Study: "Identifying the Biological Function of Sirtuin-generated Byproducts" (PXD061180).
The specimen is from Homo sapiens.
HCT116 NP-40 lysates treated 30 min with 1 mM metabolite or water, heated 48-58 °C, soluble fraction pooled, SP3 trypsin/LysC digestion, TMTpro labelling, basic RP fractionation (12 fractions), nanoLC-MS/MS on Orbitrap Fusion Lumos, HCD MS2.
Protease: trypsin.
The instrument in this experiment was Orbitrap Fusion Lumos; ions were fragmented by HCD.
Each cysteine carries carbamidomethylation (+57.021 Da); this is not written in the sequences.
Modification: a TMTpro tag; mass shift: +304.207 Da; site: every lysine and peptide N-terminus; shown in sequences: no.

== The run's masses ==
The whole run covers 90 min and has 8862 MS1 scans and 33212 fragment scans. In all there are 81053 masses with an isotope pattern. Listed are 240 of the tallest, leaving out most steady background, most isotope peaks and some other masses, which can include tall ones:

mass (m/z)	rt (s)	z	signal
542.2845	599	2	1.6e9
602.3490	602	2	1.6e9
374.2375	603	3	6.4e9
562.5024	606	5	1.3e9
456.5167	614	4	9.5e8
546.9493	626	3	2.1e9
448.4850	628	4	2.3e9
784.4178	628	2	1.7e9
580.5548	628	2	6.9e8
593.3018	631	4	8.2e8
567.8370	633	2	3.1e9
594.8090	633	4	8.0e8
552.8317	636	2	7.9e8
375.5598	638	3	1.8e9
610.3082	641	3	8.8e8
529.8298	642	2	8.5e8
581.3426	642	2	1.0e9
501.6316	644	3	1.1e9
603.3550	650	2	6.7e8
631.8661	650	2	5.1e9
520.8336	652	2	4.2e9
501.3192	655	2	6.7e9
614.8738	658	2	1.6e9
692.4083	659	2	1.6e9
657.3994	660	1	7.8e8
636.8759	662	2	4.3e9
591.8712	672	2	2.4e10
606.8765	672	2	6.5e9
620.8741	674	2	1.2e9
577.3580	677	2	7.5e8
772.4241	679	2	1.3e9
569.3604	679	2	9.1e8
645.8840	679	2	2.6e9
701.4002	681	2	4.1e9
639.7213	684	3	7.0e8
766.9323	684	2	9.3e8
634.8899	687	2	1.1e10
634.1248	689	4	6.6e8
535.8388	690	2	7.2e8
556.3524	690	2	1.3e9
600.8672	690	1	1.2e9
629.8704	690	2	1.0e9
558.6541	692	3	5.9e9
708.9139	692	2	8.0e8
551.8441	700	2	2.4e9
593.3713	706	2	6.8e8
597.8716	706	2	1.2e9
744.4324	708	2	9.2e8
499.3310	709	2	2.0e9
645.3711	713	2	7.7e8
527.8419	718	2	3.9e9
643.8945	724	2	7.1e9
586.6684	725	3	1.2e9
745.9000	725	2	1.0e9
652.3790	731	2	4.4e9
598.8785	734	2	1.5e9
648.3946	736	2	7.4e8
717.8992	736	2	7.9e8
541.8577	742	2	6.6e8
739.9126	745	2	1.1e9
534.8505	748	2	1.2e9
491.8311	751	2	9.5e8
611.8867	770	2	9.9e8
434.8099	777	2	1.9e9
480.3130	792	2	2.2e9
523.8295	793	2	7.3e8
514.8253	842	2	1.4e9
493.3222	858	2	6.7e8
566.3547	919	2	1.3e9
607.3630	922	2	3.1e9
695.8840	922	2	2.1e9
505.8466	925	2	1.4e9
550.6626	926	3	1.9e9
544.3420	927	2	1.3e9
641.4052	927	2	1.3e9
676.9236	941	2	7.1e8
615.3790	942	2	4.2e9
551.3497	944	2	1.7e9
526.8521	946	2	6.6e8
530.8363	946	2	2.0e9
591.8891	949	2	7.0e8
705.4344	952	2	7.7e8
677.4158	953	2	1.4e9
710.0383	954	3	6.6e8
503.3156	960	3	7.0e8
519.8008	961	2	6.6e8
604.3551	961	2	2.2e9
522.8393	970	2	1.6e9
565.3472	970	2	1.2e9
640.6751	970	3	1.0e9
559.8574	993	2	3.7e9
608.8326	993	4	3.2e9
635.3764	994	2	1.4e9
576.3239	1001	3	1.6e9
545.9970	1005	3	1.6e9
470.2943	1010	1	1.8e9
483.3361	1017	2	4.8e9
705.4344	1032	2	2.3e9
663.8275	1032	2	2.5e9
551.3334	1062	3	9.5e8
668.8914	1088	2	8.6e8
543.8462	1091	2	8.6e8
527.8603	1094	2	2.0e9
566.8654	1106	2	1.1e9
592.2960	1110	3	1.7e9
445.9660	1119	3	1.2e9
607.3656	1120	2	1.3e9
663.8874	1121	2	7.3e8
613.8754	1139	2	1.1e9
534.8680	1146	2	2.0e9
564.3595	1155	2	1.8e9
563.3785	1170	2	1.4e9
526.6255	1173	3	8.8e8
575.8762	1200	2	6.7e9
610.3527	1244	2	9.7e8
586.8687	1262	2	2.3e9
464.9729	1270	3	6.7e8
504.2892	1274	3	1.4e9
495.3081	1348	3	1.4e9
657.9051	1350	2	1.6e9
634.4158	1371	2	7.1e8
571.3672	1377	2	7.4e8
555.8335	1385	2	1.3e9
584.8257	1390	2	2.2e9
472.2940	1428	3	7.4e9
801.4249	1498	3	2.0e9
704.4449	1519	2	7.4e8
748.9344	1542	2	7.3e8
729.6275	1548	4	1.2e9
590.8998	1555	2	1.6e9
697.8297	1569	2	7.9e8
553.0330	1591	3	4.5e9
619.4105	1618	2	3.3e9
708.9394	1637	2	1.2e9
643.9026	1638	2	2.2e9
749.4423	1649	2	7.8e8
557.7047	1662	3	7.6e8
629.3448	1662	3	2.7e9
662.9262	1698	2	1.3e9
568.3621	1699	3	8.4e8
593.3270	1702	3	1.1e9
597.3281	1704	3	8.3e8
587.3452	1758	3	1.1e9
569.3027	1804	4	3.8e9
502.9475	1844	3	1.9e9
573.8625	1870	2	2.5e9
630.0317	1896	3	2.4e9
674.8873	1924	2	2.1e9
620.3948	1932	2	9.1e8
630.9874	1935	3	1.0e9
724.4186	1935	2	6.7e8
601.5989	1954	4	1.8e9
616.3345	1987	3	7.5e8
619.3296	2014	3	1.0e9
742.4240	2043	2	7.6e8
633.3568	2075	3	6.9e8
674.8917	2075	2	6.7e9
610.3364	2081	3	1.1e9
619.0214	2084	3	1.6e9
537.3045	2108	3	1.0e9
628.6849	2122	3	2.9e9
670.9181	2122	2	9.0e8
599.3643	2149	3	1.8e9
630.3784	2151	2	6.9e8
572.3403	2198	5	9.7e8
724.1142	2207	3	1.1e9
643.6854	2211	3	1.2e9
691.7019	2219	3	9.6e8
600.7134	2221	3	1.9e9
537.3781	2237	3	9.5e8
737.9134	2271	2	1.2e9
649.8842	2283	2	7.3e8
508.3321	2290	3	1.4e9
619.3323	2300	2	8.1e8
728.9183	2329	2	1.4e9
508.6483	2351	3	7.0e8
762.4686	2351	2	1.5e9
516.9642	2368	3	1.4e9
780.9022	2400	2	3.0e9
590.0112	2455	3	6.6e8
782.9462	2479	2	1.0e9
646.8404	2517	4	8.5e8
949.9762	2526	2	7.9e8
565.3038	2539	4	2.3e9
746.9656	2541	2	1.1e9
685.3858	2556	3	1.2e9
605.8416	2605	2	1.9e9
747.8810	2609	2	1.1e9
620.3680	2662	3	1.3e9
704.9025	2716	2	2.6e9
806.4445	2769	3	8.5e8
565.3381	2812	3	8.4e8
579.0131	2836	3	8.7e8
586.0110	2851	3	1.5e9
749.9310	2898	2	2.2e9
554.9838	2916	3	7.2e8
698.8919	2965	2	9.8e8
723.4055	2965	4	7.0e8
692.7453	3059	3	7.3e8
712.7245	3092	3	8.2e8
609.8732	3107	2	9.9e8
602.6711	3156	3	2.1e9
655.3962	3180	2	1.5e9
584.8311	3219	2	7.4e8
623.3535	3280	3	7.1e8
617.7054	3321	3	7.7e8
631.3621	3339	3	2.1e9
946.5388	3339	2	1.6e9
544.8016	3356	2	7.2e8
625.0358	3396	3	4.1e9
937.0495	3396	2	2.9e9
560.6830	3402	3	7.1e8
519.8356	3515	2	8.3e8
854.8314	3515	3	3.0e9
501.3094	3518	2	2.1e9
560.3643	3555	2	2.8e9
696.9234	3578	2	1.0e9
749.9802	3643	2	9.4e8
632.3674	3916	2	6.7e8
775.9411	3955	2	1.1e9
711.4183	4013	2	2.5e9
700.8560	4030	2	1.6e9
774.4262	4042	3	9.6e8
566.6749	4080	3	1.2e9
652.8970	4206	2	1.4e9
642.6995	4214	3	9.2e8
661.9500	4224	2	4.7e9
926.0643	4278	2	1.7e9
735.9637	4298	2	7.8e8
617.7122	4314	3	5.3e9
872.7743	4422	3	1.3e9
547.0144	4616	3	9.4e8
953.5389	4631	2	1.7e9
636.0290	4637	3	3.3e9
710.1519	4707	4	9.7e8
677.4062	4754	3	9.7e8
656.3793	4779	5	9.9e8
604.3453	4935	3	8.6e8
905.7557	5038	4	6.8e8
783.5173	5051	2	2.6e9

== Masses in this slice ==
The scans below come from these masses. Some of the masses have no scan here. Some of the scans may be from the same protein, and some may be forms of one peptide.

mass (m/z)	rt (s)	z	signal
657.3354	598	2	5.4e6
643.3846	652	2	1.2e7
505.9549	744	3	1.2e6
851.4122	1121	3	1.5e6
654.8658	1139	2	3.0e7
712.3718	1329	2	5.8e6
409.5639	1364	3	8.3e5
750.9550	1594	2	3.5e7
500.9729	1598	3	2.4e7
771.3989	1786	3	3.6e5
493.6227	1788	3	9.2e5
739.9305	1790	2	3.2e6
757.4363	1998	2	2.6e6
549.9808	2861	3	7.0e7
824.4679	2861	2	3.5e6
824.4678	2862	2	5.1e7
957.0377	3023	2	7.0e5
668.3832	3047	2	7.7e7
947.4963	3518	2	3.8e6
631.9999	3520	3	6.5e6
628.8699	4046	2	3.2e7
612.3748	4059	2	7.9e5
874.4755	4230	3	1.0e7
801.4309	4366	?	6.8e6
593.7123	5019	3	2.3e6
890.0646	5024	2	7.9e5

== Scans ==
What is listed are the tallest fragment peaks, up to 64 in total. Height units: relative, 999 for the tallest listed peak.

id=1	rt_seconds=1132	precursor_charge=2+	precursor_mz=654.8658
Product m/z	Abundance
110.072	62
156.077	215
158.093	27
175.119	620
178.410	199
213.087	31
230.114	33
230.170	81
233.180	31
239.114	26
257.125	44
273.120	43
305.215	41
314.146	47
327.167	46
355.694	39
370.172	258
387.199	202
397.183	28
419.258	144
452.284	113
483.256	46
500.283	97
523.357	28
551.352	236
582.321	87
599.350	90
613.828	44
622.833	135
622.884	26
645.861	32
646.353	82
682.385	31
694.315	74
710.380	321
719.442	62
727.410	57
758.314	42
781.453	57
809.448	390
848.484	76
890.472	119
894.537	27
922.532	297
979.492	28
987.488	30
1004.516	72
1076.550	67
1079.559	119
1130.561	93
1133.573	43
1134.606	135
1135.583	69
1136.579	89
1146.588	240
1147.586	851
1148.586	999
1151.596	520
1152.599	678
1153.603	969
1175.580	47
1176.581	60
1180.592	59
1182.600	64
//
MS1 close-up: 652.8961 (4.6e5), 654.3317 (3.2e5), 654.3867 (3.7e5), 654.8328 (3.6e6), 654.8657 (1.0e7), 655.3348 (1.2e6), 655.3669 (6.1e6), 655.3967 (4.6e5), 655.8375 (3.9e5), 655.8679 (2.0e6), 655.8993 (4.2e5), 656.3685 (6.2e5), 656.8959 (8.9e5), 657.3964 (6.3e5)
Candidate: NYQVLPDR (confidence 99%)
Source protein: tRNA (adenine(58)-N(1))-methyltransferase non-catalytic subunit TRM6 (TRMT6, Q9UJA5)
Annotated peaks: 158.093 = y1-NH3, 175.119 = y1, 273.120 = y2-NH3, 305.215 = intact tag, 355.694 = y6-NH3²⁺, 370.172 = y3-NH3, 387.199 = y3, 419.258 = b1, 483.256 = y4-NH3, 500.283 = y4, 582.321 = b2, 599.350 = y5, 645.861 = p-H2O²⁺, 646.353 = p-NH3²⁺, 682.385 = a3, 710.380 = b3, 727.410 = y6, 781.453 = a4, 809.448 = b4, 890.472 = y7, 894.537 = a5, 922.532 = b5, 1134.606 = b7

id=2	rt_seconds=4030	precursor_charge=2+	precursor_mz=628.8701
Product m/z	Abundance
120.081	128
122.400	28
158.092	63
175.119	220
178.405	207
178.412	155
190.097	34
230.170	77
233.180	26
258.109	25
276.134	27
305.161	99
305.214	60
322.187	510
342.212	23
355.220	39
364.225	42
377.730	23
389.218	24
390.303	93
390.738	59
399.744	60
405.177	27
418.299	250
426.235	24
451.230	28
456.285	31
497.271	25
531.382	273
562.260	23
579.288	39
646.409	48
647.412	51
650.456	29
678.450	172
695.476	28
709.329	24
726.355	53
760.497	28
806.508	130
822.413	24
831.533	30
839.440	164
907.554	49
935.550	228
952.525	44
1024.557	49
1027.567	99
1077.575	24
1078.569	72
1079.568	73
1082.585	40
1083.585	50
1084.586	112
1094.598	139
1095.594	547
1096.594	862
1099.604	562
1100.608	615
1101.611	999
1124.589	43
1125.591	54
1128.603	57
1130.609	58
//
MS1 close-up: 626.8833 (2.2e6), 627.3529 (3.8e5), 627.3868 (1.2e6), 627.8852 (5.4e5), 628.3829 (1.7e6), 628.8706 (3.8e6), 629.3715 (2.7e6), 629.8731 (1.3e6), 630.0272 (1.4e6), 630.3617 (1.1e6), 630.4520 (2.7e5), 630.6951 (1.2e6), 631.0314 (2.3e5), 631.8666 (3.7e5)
Candidate: ILFQEFR (confidence 99%)
Source protein: Myosin-14 (MYH14, Q7Z406)
Annotated peaks: 120.081 = F immonium, 158.092 = y1-NH3, 175.119 = y1, 305.161 = y2-NH3, 305.214 = intact tag, 322.187 = y2, 389.218 = internal-LFQ, 390.303 = a1, 405.177 = internal-FQE, 418.299 = b1, 451.230 = y3, 531.382 = b2, 562.260 = y4-NH3, 579.288 = y4, 650.456 = a3, 678.450 = b3, 709.329 = y5-NH3, 726.355 = y5, 806.508 = b4, 822.413 = y6-NH3, 839.440 = y6, 907.554 = a5, 935.550 = b5

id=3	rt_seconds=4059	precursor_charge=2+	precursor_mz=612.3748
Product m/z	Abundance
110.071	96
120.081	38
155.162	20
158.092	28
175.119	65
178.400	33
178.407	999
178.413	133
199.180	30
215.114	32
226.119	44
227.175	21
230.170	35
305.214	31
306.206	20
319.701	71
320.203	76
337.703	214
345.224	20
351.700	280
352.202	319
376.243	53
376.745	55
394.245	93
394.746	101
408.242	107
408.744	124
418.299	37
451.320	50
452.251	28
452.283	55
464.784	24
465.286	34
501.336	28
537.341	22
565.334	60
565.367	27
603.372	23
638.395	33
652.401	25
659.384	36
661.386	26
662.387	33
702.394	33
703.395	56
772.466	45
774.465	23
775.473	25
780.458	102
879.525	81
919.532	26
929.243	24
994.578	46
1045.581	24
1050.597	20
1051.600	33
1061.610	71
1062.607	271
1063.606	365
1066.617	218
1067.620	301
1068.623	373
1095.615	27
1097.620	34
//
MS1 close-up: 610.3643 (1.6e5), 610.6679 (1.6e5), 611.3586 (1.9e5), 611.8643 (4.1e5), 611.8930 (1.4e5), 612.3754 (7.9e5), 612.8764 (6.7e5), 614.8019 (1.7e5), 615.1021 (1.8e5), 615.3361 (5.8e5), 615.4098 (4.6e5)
Candidate: FLSQVLGR (confidence 90%)
Source protein: V-type proton ATPase 116 kDa subunit a 3 (TCIRG1, Q13488)
Annotated peaks: 120.081 = F immonium, 158.092 = y1-NH3, 175.119 = y1, 215.114 = y2-NH3, 305.214 = intact tag, 345.224 = y3, 452.283 = b1, 565.367 = b2, 603.372 = p-H2O²⁺, 652.401 = b3, 659.384 = y6, 772.466 = y7, 780.458 = b4, 879.525 = b5

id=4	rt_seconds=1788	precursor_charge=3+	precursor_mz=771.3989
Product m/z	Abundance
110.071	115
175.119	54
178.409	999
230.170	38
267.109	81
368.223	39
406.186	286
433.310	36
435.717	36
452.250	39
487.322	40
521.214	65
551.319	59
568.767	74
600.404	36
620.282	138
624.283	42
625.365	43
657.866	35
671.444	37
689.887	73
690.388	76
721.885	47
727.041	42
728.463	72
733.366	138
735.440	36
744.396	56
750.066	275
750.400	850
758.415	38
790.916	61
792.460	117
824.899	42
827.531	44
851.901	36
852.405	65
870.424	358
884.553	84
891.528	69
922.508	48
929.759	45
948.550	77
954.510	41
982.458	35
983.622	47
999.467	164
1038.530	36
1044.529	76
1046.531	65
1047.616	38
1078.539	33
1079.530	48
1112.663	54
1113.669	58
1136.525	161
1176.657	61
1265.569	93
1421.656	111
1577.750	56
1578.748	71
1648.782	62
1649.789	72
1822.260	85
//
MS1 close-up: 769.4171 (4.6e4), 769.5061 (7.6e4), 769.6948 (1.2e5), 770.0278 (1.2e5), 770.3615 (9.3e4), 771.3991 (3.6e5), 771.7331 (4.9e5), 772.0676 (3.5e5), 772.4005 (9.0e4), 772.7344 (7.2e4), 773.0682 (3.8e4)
Candidate: M[Oxidation]VLAGVGVEHEHLVDCAR (confidence 99%)
Source protein: Mitochondrial-processing peptidase subunit alpha (PMPCA, Q10713)
Annotated peaks: 110.071 = H immonium, 175.119 = y1, 267.109 = internal-EH, 406.186 = y3, 435.717 = y7²⁺, 452.250 = b1, 487.322 = b2-CH4SO, 521.214 = y4, 551.319 = b2, 568.767 = y9²⁺, 600.404 = b3-CH4SO, 620.282 = y5, 624.283 = y10-H2O²⁺, 671.444 = b4-CH4SO, 721.885 = b11²⁺, 728.463 = b5-CH4SO, 733.366 = y6, 735.440 = b4, 750.066 = p-CH4SO³⁺, 792.460 = b5, 824.899 = y15²⁺, 827.531 = b6-CH4SO, 870.424 = y7, 884.553 = b7-CH4SO, 891.528 = b6, 948.550 = b7, 983.622 = b8-CH4SO, 999.467 = y8, 1047.616 = b8, 1112.663 = b9-CH4SO, 1113.669 = b9-CH4SO iso1, 1136.525 = y9, 1176.657 = b9, 1265.569 = y10, 1421.656 = y12, 1577.750 = y14, 1578.748 = y14 iso1, 1648.782 = y15, 1649.789 = y15 iso1

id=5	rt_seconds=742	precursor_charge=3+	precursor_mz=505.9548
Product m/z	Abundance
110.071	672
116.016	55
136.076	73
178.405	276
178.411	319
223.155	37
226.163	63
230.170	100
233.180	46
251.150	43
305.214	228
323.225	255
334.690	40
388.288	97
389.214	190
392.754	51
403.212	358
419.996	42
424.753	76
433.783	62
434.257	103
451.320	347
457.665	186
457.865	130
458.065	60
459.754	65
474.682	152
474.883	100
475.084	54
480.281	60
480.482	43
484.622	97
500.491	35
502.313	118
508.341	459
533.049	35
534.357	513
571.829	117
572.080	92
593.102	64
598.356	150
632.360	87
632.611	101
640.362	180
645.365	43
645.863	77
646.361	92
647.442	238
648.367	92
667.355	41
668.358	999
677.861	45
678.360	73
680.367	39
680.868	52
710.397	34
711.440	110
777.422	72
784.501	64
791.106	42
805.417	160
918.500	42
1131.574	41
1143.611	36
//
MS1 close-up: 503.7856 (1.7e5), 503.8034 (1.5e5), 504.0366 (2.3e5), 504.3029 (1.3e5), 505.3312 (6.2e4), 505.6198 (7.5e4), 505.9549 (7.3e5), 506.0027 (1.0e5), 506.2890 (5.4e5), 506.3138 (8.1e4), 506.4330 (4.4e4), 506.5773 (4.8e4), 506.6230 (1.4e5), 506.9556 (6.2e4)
Candidate: ANEWLM[Oxidation]K (confidence 85%)
Source protein: Myosin-14 (MYH14, Q7Z406)
Annotated peaks: 226.163 = y1²⁺, 305.214 = intact tag, 451.320 = y1, 484.622 = p-CH4SO³⁺, 534.357 = y2-CH4SO, 598.356 = y2, 647.442 = y3-CH4SO, 711.440 = y3, 777.422 = a4, 805.417 = b4, 918.500 = b5

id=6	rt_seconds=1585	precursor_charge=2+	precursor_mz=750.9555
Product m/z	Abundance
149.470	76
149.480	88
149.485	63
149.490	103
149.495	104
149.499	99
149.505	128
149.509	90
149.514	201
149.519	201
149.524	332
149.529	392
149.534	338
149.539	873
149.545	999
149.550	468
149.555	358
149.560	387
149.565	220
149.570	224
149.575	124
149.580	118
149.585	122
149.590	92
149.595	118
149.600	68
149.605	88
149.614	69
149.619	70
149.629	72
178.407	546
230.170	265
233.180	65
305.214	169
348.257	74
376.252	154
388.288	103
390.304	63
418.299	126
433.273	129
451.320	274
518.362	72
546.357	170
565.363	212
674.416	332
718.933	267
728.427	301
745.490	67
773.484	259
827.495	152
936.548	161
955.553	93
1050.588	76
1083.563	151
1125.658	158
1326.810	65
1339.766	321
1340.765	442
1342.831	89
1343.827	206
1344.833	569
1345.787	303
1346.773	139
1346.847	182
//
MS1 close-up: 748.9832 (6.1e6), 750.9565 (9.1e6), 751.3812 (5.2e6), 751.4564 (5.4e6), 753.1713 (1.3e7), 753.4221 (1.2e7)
Candidate: AGLQVYNK (confidence 99%)
Source protein: CD59 glycoprotein (CD59, P13987)
Annotated peaks: 305.214 = intact tag, 348.257 = a1, 376.252 = b1, 433.273 = b2, 451.320 = y1, 518.362 = a3, 546.357 = b3, 565.363 = y2, 674.416 = b4, 728.427 = y3, 745.490 = a5, 773.484 = b5, 827.495 = y4, 936.548 = b6, 955.553 = y5, 1050.588 = b7, 1125.658 = y7

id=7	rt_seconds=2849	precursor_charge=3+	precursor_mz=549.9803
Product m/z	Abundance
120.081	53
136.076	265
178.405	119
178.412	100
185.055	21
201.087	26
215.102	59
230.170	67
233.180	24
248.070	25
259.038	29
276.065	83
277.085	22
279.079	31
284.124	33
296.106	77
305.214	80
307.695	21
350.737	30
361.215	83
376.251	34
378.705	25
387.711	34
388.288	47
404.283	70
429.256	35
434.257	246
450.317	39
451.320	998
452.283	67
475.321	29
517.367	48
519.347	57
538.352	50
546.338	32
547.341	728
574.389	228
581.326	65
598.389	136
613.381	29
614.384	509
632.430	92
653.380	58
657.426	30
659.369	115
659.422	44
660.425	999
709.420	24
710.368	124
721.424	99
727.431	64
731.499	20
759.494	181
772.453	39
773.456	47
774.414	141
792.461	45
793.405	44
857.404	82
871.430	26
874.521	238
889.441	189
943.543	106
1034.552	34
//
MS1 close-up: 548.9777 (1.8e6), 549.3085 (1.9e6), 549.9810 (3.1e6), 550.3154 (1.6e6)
Candidate: VLGM[Oxidation]AEEFK (confidence 99%)
Source protein: Hydroxysteroid dehydrogenase-like protein 2 (HSDL2, Q6YN16)
Annotated peaks: 120.081 = F immonium, 305.214 = intact tag, 404.283 = b1, 451.320 = y1, 517.367 = b2, 574.389 = b3, 598.389 = y2, 657.426 = b4-CH4SO, 709.420 = y3-H2O, 721.424 = b4, 727.431 = y3, 792.461 = b5
Probably co-isolated: ELLVDCYK/3 at m/z 549.98, with 547.341 = b2, 614.384 = y2, 660.425 = b3, 759.494 = b4, 774.414 = y3, 874.521 = b5, 889.441 = y4, 1034.552 = b6

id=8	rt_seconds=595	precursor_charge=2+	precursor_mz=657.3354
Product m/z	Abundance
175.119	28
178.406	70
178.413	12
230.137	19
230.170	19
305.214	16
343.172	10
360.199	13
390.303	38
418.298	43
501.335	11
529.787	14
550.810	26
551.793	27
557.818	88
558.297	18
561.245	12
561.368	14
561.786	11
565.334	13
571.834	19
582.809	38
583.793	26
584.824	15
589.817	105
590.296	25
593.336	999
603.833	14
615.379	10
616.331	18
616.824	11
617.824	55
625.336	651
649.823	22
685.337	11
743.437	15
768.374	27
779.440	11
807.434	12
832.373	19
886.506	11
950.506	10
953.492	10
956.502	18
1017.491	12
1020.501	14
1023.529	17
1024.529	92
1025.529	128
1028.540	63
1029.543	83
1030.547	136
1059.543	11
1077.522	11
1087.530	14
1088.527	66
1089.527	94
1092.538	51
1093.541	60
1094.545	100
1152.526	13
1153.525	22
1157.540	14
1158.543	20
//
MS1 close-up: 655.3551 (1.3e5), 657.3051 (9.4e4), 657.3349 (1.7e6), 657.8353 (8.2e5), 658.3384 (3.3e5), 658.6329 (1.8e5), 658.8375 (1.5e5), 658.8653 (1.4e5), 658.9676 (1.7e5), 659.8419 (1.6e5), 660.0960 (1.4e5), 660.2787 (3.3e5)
Candidate: LM[Oxidation]NQM[Oxidation]NAR (confidence 90%)
Source protein: Hydroxysteroid dehydrogenase-like protein 2 (HSDL2, Q6YN16)
Annotated peaks: 175.119 = y1, 305.214 = intact tag, 343.172 = y3-NH3, 360.199 = y3, 390.303 = a1, 418.298 = b1, 501.335 = b2-CH4SO, 565.334 = b2, 615.379 = b3-CH4SO, 625.336 = p-CH4SO²⁺, 685.337 = y6-CH4SO, 743.437 = b4-CH4SO, 779.440 = a4, 807.434 = b4, 832.373 = y7-CH4SO

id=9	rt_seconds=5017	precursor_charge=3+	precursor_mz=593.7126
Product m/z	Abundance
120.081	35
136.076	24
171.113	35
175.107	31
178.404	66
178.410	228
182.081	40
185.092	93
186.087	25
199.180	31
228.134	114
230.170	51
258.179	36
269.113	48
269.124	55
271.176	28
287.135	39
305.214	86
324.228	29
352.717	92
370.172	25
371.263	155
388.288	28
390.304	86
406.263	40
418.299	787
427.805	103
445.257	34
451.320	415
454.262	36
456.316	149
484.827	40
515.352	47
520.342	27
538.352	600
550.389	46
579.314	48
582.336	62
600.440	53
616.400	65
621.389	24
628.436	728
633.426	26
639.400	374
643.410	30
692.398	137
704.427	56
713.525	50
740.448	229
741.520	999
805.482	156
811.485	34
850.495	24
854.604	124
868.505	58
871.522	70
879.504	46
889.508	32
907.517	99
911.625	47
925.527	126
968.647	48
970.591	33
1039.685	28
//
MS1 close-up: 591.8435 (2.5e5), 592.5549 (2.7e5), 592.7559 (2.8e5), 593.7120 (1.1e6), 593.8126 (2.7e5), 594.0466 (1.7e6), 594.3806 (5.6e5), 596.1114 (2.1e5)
Candidate: IPLLIGGATTSK (confidence 99%)
Source protein: Methionine synthase (MTR, Q99707)
Annotated peaks: 171.113 = internal-IG, 186.087 = internal-GGA, 228.134 = internal-IGG, 287.135 = internal-GGAT, 305.214 = intact tag, 324.228 = internal-PLL, 390.304 = a1, 418.299 = b1, 451.320 = y1, 454.262 = y7-H2O²⁺, 515.352 = b2, 520.342 = y2-H2O, 538.352 = y2, 600.440 = a3, 621.389 = y3-H2O, 628.436 = b3, 639.400 = y3, 713.525 = a4, 740.448 = y4, 741.520 = b4, 811.485 = y5, 850.495 = y6-H2O, 854.604 = b5, 868.505 = y6, 907.517 = y7-H2O, 911.625 = b6, 925.527 = y7, 968.647 = b7, 1039.685 = b8

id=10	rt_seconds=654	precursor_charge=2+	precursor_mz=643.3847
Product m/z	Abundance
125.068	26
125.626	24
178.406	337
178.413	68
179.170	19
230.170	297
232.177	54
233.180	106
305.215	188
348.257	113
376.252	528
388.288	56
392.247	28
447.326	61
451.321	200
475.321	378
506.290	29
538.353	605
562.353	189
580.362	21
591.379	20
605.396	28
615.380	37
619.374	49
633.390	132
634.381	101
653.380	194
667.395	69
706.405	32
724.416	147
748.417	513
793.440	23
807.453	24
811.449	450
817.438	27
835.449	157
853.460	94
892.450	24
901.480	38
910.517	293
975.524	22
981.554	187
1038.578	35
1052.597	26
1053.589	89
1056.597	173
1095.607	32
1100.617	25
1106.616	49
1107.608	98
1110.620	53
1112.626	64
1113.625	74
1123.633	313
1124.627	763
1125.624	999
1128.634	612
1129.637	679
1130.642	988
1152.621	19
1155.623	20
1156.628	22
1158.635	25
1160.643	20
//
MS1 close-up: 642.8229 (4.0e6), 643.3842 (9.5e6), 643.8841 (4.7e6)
Candidate: AVSADSK (confidence 99%)
Source protein: Mitochondrial-processing peptidase subunit alpha (PMPCA, Q10713)
Annotated peaks: 305.215 = intact tag, 348.257 = a1, 376.252 = b1, 447.326 = a2, 451.321 = y1, 475.321 = b2, 538.353 = y2, 562.353 = b3, 605.396 = a4, 615.380 = b4-H2O, 633.390 = b4, 634.381 = p-H2O²⁺, 653.380 = y3, 706.405 = y4-H2O, 724.416 = y4, 748.417 = b5, 793.440 = y5-H2O, 807.453 = a6, 811.449 = y5, 817.438 = b6-H2O, 835.449 = b6, 910.517 = y6

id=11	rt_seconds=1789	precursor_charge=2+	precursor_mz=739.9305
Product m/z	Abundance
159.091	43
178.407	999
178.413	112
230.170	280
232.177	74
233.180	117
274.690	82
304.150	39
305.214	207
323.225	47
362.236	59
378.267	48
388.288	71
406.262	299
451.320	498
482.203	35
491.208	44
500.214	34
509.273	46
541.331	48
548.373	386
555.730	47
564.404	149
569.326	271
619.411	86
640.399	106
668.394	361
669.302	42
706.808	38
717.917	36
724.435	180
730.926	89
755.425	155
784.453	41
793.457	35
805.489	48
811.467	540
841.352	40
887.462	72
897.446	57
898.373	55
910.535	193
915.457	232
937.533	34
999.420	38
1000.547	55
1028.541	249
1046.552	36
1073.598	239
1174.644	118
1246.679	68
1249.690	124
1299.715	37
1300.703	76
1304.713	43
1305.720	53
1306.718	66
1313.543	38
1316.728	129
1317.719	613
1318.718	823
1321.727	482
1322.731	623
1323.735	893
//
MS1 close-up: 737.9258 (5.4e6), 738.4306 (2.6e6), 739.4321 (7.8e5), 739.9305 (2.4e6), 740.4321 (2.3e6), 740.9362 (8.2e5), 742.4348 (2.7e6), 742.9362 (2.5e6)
Candidate: TYVSCLK (confidence 99%)
Source protein: A-kinase anchor protein 1, mitochondrial (AKAP1, Q92667)
Annotated peaks: 305.214 = intact tag, 378.267 = a1, 406.262 = b1, 451.320 = y1, 541.331 = a2, 564.404 = y2, 569.326 = b2, 640.399 = a3, 668.394 = b3, 724.435 = y3, 730.926 = p-H2O²⁺, 755.425 = b4, 793.457 = y4-H2O, 811.467 = y4, 887.462 = a5, 897.446 = b5-H2O, 910.535 = y5, 915.457 = b5, 1000.547 = a6, 1028.541 = b6, 1073.598 = y6

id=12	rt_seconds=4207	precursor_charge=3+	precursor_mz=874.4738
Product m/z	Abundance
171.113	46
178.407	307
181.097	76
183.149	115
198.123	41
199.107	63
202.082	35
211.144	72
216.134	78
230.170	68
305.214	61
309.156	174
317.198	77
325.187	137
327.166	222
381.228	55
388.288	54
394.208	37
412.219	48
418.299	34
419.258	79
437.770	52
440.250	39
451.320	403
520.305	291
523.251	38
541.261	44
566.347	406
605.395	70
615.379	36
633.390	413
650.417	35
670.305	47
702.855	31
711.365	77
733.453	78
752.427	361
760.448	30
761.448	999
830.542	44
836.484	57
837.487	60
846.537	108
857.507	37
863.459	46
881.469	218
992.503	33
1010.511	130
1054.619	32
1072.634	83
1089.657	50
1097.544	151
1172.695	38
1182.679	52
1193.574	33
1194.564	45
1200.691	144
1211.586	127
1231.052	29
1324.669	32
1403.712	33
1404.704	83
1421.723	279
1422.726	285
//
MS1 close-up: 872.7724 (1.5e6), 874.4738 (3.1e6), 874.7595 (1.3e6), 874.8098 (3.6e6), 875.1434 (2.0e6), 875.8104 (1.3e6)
Candidate: NTIQLPTQPLNSEEWDK (confidence 99%)
Source protein: Mitochondrial ribonuclease P catalytic subunit (PRORP, O15091)
Annotated peaks: 171.113 = internal-PT-CO, 181.097 = internal-PT-H2O, 183.149 = internal-LP-CO, 199.107 = internal-PT, 202.082 = internal-NS, 211.144 = internal-LP, 305.214 = intact tag, 309.156 = internal-PTQ-H2O, 325.187 = internal-PLN, 327.166 = internal-PTQ, 412.219 = internal-PLNS, 419.258 = b1, 440.250 = internal-QLPT, 451.320 = y1, 520.305 = b2, 541.261 = internal-PLNSE, 566.347 = y2, 605.395 = a3, 615.379 = b3-H2O, 633.390 = b3, 670.305 = internal-PLNSEE, 702.855 = y9-NH3²⁺, 711.365 = y9²⁺, 733.453 = a4, 752.427 = y3, 761.448 = b4, 857.507 = b5-NH3, 863.459 = y4-H2O, 881.469 = y4, 992.503 = y5-H2O, 1010.511 = y5, 1054.619 = b7-H2O, 1072.634 = b7, 1097.544 = y6, 1172.695 = a8, 1182.679 = b8-H2O, 1193.574 = y7-H2O, 1194.564 = y7-NH3, 1200.691 = b8, 1211.586 = y7, 1324.669 = y8, 1403.712 = y9-H2O, 1404.704 = y9-NH3, 1421.723 = y9, 1422.726 = y9 iso1

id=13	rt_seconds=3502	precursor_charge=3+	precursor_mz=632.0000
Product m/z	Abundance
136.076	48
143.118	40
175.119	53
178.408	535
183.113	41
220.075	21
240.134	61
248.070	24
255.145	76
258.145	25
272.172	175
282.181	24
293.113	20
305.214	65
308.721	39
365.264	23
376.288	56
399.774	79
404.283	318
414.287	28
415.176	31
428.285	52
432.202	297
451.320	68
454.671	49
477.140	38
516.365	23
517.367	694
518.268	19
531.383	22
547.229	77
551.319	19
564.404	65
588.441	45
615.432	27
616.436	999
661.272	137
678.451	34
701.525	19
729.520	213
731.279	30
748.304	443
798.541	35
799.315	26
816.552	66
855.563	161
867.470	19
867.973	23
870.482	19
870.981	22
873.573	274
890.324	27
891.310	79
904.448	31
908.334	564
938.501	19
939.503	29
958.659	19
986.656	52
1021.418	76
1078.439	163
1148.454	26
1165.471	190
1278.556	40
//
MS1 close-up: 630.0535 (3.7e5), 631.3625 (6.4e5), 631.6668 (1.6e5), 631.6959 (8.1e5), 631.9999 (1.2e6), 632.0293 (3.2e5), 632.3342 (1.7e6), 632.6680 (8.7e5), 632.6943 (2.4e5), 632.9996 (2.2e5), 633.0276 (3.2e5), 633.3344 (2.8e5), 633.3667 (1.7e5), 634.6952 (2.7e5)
Candidate: VIVLSGLCSNDCPR (confidence 99%)
Source protein: T-cell immunomodulatory protein (ITFG1, Q8TB96)
Annotated peaks: 175.119 = y1, 220.075 = internal-CS-CO, 240.134 = internal-LSG-H2O, 248.070 = internal-CS, 255.145 = y2-NH3, 258.145 = internal-LSG, 272.172 = y2, 305.214 = intact tag, 376.288 = a1, 404.283 = b1, 415.176 = y3-NH3, 432.202 = y3, 454.671 = y7²⁺, 477.140 = internal-CSND, 517.367 = b2, 547.229 = y4, 588.441 = a3, 616.436 = b3, 661.272 = y5, 701.525 = a4, 729.520 = b4, 731.279 = y6-NH3, 748.304 = y6, 798.541 = b5-H2O, 816.552 = b5, 855.563 = b6-H2O, 873.573 = b6, 890.324 = y7-H2O, 891.310 = y7-NH3, 908.334 = y7, 958.659 = a7, 986.656 = b7, 1021.418 = y8, 1078.439 = y9, 1148.454 = y10-NH3, 1165.471 = y10, 1278.556 = y11

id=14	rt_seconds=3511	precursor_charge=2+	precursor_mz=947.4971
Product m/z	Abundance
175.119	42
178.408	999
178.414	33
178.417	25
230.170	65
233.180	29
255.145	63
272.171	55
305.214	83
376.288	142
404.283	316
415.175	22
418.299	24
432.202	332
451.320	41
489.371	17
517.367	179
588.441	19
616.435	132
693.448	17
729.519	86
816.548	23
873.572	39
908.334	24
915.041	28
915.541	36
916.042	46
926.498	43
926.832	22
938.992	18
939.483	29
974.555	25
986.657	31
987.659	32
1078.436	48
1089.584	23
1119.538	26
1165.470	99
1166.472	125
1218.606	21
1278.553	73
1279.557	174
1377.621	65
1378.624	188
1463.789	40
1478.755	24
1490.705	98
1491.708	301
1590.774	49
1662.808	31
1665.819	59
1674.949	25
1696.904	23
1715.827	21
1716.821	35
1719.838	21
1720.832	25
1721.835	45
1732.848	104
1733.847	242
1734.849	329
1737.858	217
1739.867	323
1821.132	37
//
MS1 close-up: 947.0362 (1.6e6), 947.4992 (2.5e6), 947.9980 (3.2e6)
Same neutral mass as scan 13, in a different charge state and at about the same time. Recurring here: scan 13's b7, y1, y2, y3, y7, y9, y10 and y11.
Candidate: VIVLSGLCSNDCPR (confidence 99%)
Source protein: T-cell immunomodulatory protein (ITFG1, Q8TB96)
Annotated peaks: 175.119 = y1, 255.145 = y2-NH3, 272.171 = y2, 305.214 = intact tag, 376.288 = a1, 404.283 = b1, 415.175 = y3-NH3, 432.202 = y3, 489.371 = a2, 517.367 = b2, 588.441 = a3, 616.435 = b3, 729.519 = b4, 816.548 = b5, 873.572 = b6, 908.334 = y7, 986.657 = b7, 987.659 = b7 iso1, 1078.436 = y9, 1165.470 = y10, 1166.472 = y10 iso1, 1278.553 = y11, 1377.621 = y12, 1490.705 = y13

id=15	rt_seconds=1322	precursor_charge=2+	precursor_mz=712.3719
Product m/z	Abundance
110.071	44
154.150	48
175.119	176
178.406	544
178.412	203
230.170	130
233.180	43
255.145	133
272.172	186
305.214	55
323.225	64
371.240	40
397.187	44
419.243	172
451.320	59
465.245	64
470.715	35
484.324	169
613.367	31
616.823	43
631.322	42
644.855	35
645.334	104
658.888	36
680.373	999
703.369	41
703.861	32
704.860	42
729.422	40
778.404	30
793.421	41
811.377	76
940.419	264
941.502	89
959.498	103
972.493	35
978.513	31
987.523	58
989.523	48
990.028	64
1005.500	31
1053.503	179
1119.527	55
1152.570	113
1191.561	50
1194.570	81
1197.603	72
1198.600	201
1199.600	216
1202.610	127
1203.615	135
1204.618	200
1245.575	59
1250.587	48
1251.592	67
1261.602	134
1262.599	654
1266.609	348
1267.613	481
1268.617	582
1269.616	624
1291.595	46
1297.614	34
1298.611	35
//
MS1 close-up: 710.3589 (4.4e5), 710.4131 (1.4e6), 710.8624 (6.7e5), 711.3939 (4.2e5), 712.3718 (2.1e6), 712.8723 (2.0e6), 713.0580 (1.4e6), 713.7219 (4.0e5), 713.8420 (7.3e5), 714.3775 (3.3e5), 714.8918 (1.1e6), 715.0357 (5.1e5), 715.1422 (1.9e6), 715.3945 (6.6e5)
Candidate: CCSVEIVPR (confidence 99%)
Source protein: E3 ubiquitin-protein ligase RNF126 (RNF126, Q9BV68)
Annotated peaks: 175.119 = y1, 255.145 = y2-NH3, 272.172 = y2, 305.214 = intact tag, 371.240 = y3, 465.245 = b1, 484.324 = y4, 613.367 = y5, 703.369 = p-H2O²⁺, 703.861 = p-NH3²⁺, 811.377 = b4, 940.419 = b5, 959.498 = y8, 1053.503 = b6, 1152.570 = b7

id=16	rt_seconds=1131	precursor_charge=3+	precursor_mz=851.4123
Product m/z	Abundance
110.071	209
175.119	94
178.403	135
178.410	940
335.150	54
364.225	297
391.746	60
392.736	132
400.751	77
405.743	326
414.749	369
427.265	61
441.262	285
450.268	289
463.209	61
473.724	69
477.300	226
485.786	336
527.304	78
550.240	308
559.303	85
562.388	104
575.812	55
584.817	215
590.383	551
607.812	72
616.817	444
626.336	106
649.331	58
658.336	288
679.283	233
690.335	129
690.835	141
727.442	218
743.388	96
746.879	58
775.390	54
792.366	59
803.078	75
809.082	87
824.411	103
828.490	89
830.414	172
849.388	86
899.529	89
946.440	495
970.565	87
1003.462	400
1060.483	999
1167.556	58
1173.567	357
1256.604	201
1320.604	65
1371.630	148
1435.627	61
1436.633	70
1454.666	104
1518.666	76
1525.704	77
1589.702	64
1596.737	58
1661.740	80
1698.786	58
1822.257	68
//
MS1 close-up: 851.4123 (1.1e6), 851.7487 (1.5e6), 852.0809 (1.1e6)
Candidate: TAIHTAAM[Oxidation]DM[Oxidation]LGGPGIESQCR (confidence 99%)
Source protein: Hydroxysteroid dehydrogenase-like protein 2 (HSDL2, Q6YN16)
Annotated peaks: 110.071 = H immonium, 175.119 = y1, 335.150 = y2, 364.225 = b4²⁺, 405.743 = b5-H2O²⁺, 414.749 = b5²⁺, 441.262 = b6-H2O²⁺, 450.268 = b6²⁺, 463.209 = y3, 473.724 = y8²⁺, 477.300 = b2, 485.786 = b7²⁺, 550.240 = y4, 559.303 = b8²⁺, 562.388 = a3, 590.383 = b3, 607.812 = b9-H2O²⁺, 616.817 = b9²⁺, 679.283 = y5, 690.335 = b10²⁺, 690.835 = b10²⁺ iso1, 727.442 = b4, 746.879 = b11²⁺, 775.390 = b12²⁺, 792.366 = y6, 828.490 = b5, 849.388 = y7, 899.529 = b6, 946.440 = y8, 970.565 = b7, 1003.462 = y9, 1060.483 = y10, 1173.567 = y11, 1256.604 = y12-CH4SO, 1320.604 = y12, 1371.630 = y13-CH4SO, 1435.627 = y13, 1436.633 = y13 iso1, 1518.666 = y14-CH4SO, 1589.702 = y15-CH4SO

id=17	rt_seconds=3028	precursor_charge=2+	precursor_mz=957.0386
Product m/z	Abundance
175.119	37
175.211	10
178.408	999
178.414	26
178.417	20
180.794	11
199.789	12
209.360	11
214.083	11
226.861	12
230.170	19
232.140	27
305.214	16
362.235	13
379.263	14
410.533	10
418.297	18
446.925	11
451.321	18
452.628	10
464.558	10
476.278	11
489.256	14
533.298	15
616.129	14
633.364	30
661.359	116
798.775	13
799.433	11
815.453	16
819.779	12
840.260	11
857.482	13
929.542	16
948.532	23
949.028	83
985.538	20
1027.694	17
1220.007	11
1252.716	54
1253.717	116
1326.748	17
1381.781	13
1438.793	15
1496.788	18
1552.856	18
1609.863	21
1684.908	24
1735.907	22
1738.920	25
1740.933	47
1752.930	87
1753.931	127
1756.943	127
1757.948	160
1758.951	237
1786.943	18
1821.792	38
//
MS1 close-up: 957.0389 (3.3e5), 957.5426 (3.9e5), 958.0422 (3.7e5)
Candidate: GNGQPVQLQVVWQR (confidence 90%)
Source protein: Exosome complex component 10 (EXOSC10, Q01780)
Annotated peaks: 175.119 = y1, 305.214 = intact tag, 362.235 = b1, 476.278 = b2, 489.256 = y3, 533.298 = b3, 633.364 = a4, 661.359 = b4, 815.453 = y6, 857.482 = b6, 948.532 = p-NH3²⁺, 985.538 = b7, 1252.716 = y10

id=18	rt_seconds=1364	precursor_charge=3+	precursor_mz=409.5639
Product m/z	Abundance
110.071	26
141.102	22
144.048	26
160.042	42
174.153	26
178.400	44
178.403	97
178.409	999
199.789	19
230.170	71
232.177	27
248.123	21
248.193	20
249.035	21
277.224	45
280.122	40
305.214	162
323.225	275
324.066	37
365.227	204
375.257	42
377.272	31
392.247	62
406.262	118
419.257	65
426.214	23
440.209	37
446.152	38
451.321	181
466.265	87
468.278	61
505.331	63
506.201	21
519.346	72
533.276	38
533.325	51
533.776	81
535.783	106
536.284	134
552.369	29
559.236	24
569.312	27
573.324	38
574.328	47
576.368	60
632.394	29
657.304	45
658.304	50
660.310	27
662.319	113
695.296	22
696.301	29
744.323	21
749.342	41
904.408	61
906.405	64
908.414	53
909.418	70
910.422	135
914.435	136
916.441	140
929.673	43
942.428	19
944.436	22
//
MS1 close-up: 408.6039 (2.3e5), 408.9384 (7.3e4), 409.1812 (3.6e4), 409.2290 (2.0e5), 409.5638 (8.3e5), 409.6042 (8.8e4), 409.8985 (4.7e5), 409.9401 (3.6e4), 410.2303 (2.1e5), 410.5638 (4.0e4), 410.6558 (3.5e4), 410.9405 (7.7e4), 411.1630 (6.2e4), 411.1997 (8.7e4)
Candidate: unassigned

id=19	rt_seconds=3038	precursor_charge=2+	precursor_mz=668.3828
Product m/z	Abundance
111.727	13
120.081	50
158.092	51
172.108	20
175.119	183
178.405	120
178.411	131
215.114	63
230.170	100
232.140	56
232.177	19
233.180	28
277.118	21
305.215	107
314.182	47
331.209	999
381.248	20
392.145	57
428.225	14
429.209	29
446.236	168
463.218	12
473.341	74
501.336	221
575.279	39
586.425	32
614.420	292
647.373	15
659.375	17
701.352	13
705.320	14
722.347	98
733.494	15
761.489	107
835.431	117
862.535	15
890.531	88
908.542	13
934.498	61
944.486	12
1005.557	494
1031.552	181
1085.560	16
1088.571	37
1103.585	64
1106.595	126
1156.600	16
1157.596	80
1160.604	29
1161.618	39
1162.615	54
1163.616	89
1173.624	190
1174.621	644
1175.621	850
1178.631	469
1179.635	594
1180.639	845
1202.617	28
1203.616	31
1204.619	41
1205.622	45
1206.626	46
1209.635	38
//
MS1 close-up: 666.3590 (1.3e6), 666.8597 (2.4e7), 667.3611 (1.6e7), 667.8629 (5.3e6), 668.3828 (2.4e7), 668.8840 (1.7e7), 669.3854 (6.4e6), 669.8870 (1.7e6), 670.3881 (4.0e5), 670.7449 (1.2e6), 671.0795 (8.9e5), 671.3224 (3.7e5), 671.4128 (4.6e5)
Candidate: PVIFEDVGR (confidence 99%)
Source protein: Mitochondrial-processing peptidase subunit alpha (PMPCA, Q10713)
Annotated peaks: 120.081 = F immonium, 158.092 = y1-NH3, 175.119 = y1, 215.114 = y2-NH3, 232.140 = y2, 305.215 = intact tag, 314.182 = y3-NH3, 331.209 = y3, 392.145 = internal-FED, 428.225 = y4-H2O, 429.209 = y4-NH3, 446.236 = y4, 473.341 = a2, 501.336 = b2, 575.279 = y5, 586.425 = a3, 614.420 = b3, 659.375 = p-H2O²⁺, 705.320 = y6-NH3, 722.347 = y6, 733.494 = a4, 761.489 = b4, 835.431 = y7, 862.535 = a5, 890.531 = b5, 934.498 = y8, 1005.557 = b6

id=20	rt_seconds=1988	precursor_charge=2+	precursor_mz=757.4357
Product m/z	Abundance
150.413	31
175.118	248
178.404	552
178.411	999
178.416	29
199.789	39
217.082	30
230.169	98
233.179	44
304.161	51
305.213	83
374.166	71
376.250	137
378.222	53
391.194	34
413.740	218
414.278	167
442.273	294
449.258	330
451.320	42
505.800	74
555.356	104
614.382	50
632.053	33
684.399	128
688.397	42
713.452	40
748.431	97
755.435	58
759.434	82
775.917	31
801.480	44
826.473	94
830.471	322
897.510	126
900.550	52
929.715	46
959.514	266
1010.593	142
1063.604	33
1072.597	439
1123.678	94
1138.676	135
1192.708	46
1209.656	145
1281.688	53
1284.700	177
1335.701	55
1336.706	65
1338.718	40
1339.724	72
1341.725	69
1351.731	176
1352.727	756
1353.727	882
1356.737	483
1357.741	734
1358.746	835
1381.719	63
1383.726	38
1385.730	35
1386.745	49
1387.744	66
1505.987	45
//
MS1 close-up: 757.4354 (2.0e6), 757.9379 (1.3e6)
Candidate: HLEAAALLSER (confidence 99%)
Source protein: tRNA (adenine(58)-N(1))-methyltransferase non-catalytic subunit TRM6 (TRMT6, Q9UJA5)
Annotated peaks: 175.118 = y1, 304.161 = y2, 305.213 = intact tag, 374.166 = y3-NH3, 391.194 = y3, 413.740 = b5²⁺, 414.278 = a1, 442.273 = b1, 449.258 = b6²⁺, 505.800 = b7²⁺, 555.356 = b2, 684.399 = b3, 688.397 = y6, 748.431 = p-H2O²⁺, 755.435 = b4, 759.434 = y7, 826.473 = b5, 830.471 = y8, 897.510 = b6, 959.514 = y9, 1010.593 = b7, 1072.597 = y10, 1123.678 = b8, 1192.708 = b9-H2O
Probably co-isolated: APTNIVYK/2 at m/z 757.47, with 451.320 = y1, 614.382 = y2, 713.452 = y3, 801.480 = b5, 900.550 = b6, 1063.604 = b7, 1138.676 = y7

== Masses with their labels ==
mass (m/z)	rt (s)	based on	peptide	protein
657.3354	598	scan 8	LM[Oxidation]NQM[Oxidation]NAR	HSDL2
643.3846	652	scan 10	AVSADSK	PMPCA
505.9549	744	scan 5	ANEWLM[Oxidation]K	MYH14
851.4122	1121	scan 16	TAIHTAAM[Oxidation]DM[Oxidation]LGGPGIESQCR	HSDL2
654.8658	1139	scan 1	NYQVLPDR	TRMT6
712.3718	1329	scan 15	CCSVEIVPR	RNF126
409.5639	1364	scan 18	unlabelled	-
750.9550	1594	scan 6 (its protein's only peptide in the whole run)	AGLQVYNK	CD59 (rests on one peptide)
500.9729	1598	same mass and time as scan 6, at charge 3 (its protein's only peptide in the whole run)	AGLQVYNK	CD59 (rests on one peptide)
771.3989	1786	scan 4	M[Oxidation]VLAGVGVEHEHLVDCAR	PMPCA
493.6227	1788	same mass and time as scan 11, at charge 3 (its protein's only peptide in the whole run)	TYVSCLK	AKAP1 (rests on one peptide)
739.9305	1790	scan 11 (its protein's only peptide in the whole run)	TYVSCLK	AKAP1 (rests on one peptide)
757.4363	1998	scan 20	HLEAAALLSER	TRMT6
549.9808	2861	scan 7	VLGM[Oxidation]AEEFK	HSDL2
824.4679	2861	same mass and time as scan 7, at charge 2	VLGM[Oxidation]AEEFK	HSDL2
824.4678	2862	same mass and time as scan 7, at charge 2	VLGM[Oxidation]AEEFK	HSDL2
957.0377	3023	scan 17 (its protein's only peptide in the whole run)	GNGQPVQLQVVWQR	EXOSC10 (rests on one peptide)
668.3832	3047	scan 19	PVIFEDVGR	PMPCA
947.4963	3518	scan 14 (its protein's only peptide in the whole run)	VIVLSGLCSNDCPR	ITFG1 (rests on one peptide)
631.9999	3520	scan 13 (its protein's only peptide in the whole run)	VIVLSGLCSNDCPR	ITFG1 (rests on one peptide)
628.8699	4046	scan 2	ILFQEFR	MYH14
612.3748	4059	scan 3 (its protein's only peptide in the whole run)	FLSQVLGR	TCIRG1 (rests on one peptide)
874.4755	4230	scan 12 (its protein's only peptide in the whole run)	NTIQLPTQPLNSEEWDK	PRORP (rests on one peptide)
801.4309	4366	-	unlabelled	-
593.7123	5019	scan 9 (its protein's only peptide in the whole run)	IPLLIGGATTSK	MTR (rests on one peptide)
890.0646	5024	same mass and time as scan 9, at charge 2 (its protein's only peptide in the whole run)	IPLLIGGATTSK	MTR (rests on one peptide)

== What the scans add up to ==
- Scans 1 and 20: 2 peptides of tRNA (adenine(58)-N(1))-methyltransferase non-catalytic subunit TRM6 (TRMT6, Q9UJA5). These scans cover residues 357-367 and 432-439 of its 497 residues.
- Scans 2 and 5: 2 peptides of Myosin-14 (MYH14, Q7Z406). These scans cover residues 607-613 and 736-742 of its 1995 residues.
- Scans 4, 10 and 19: 3 peptides of Mitochondrial-processing peptidase subunit alpha (PMPCA, Q10713). These scans cover residues 152-158, 251-268 and 443-451 of its 525 residues.
- Scans 7, 8 and 16: 3 peptides of Hydroxysteroid dehydrogenase-like protein 2 (HSDL2, Q6YN16). These scans cover residues 179-187, 199-219 and 410-417 of its 418 residues.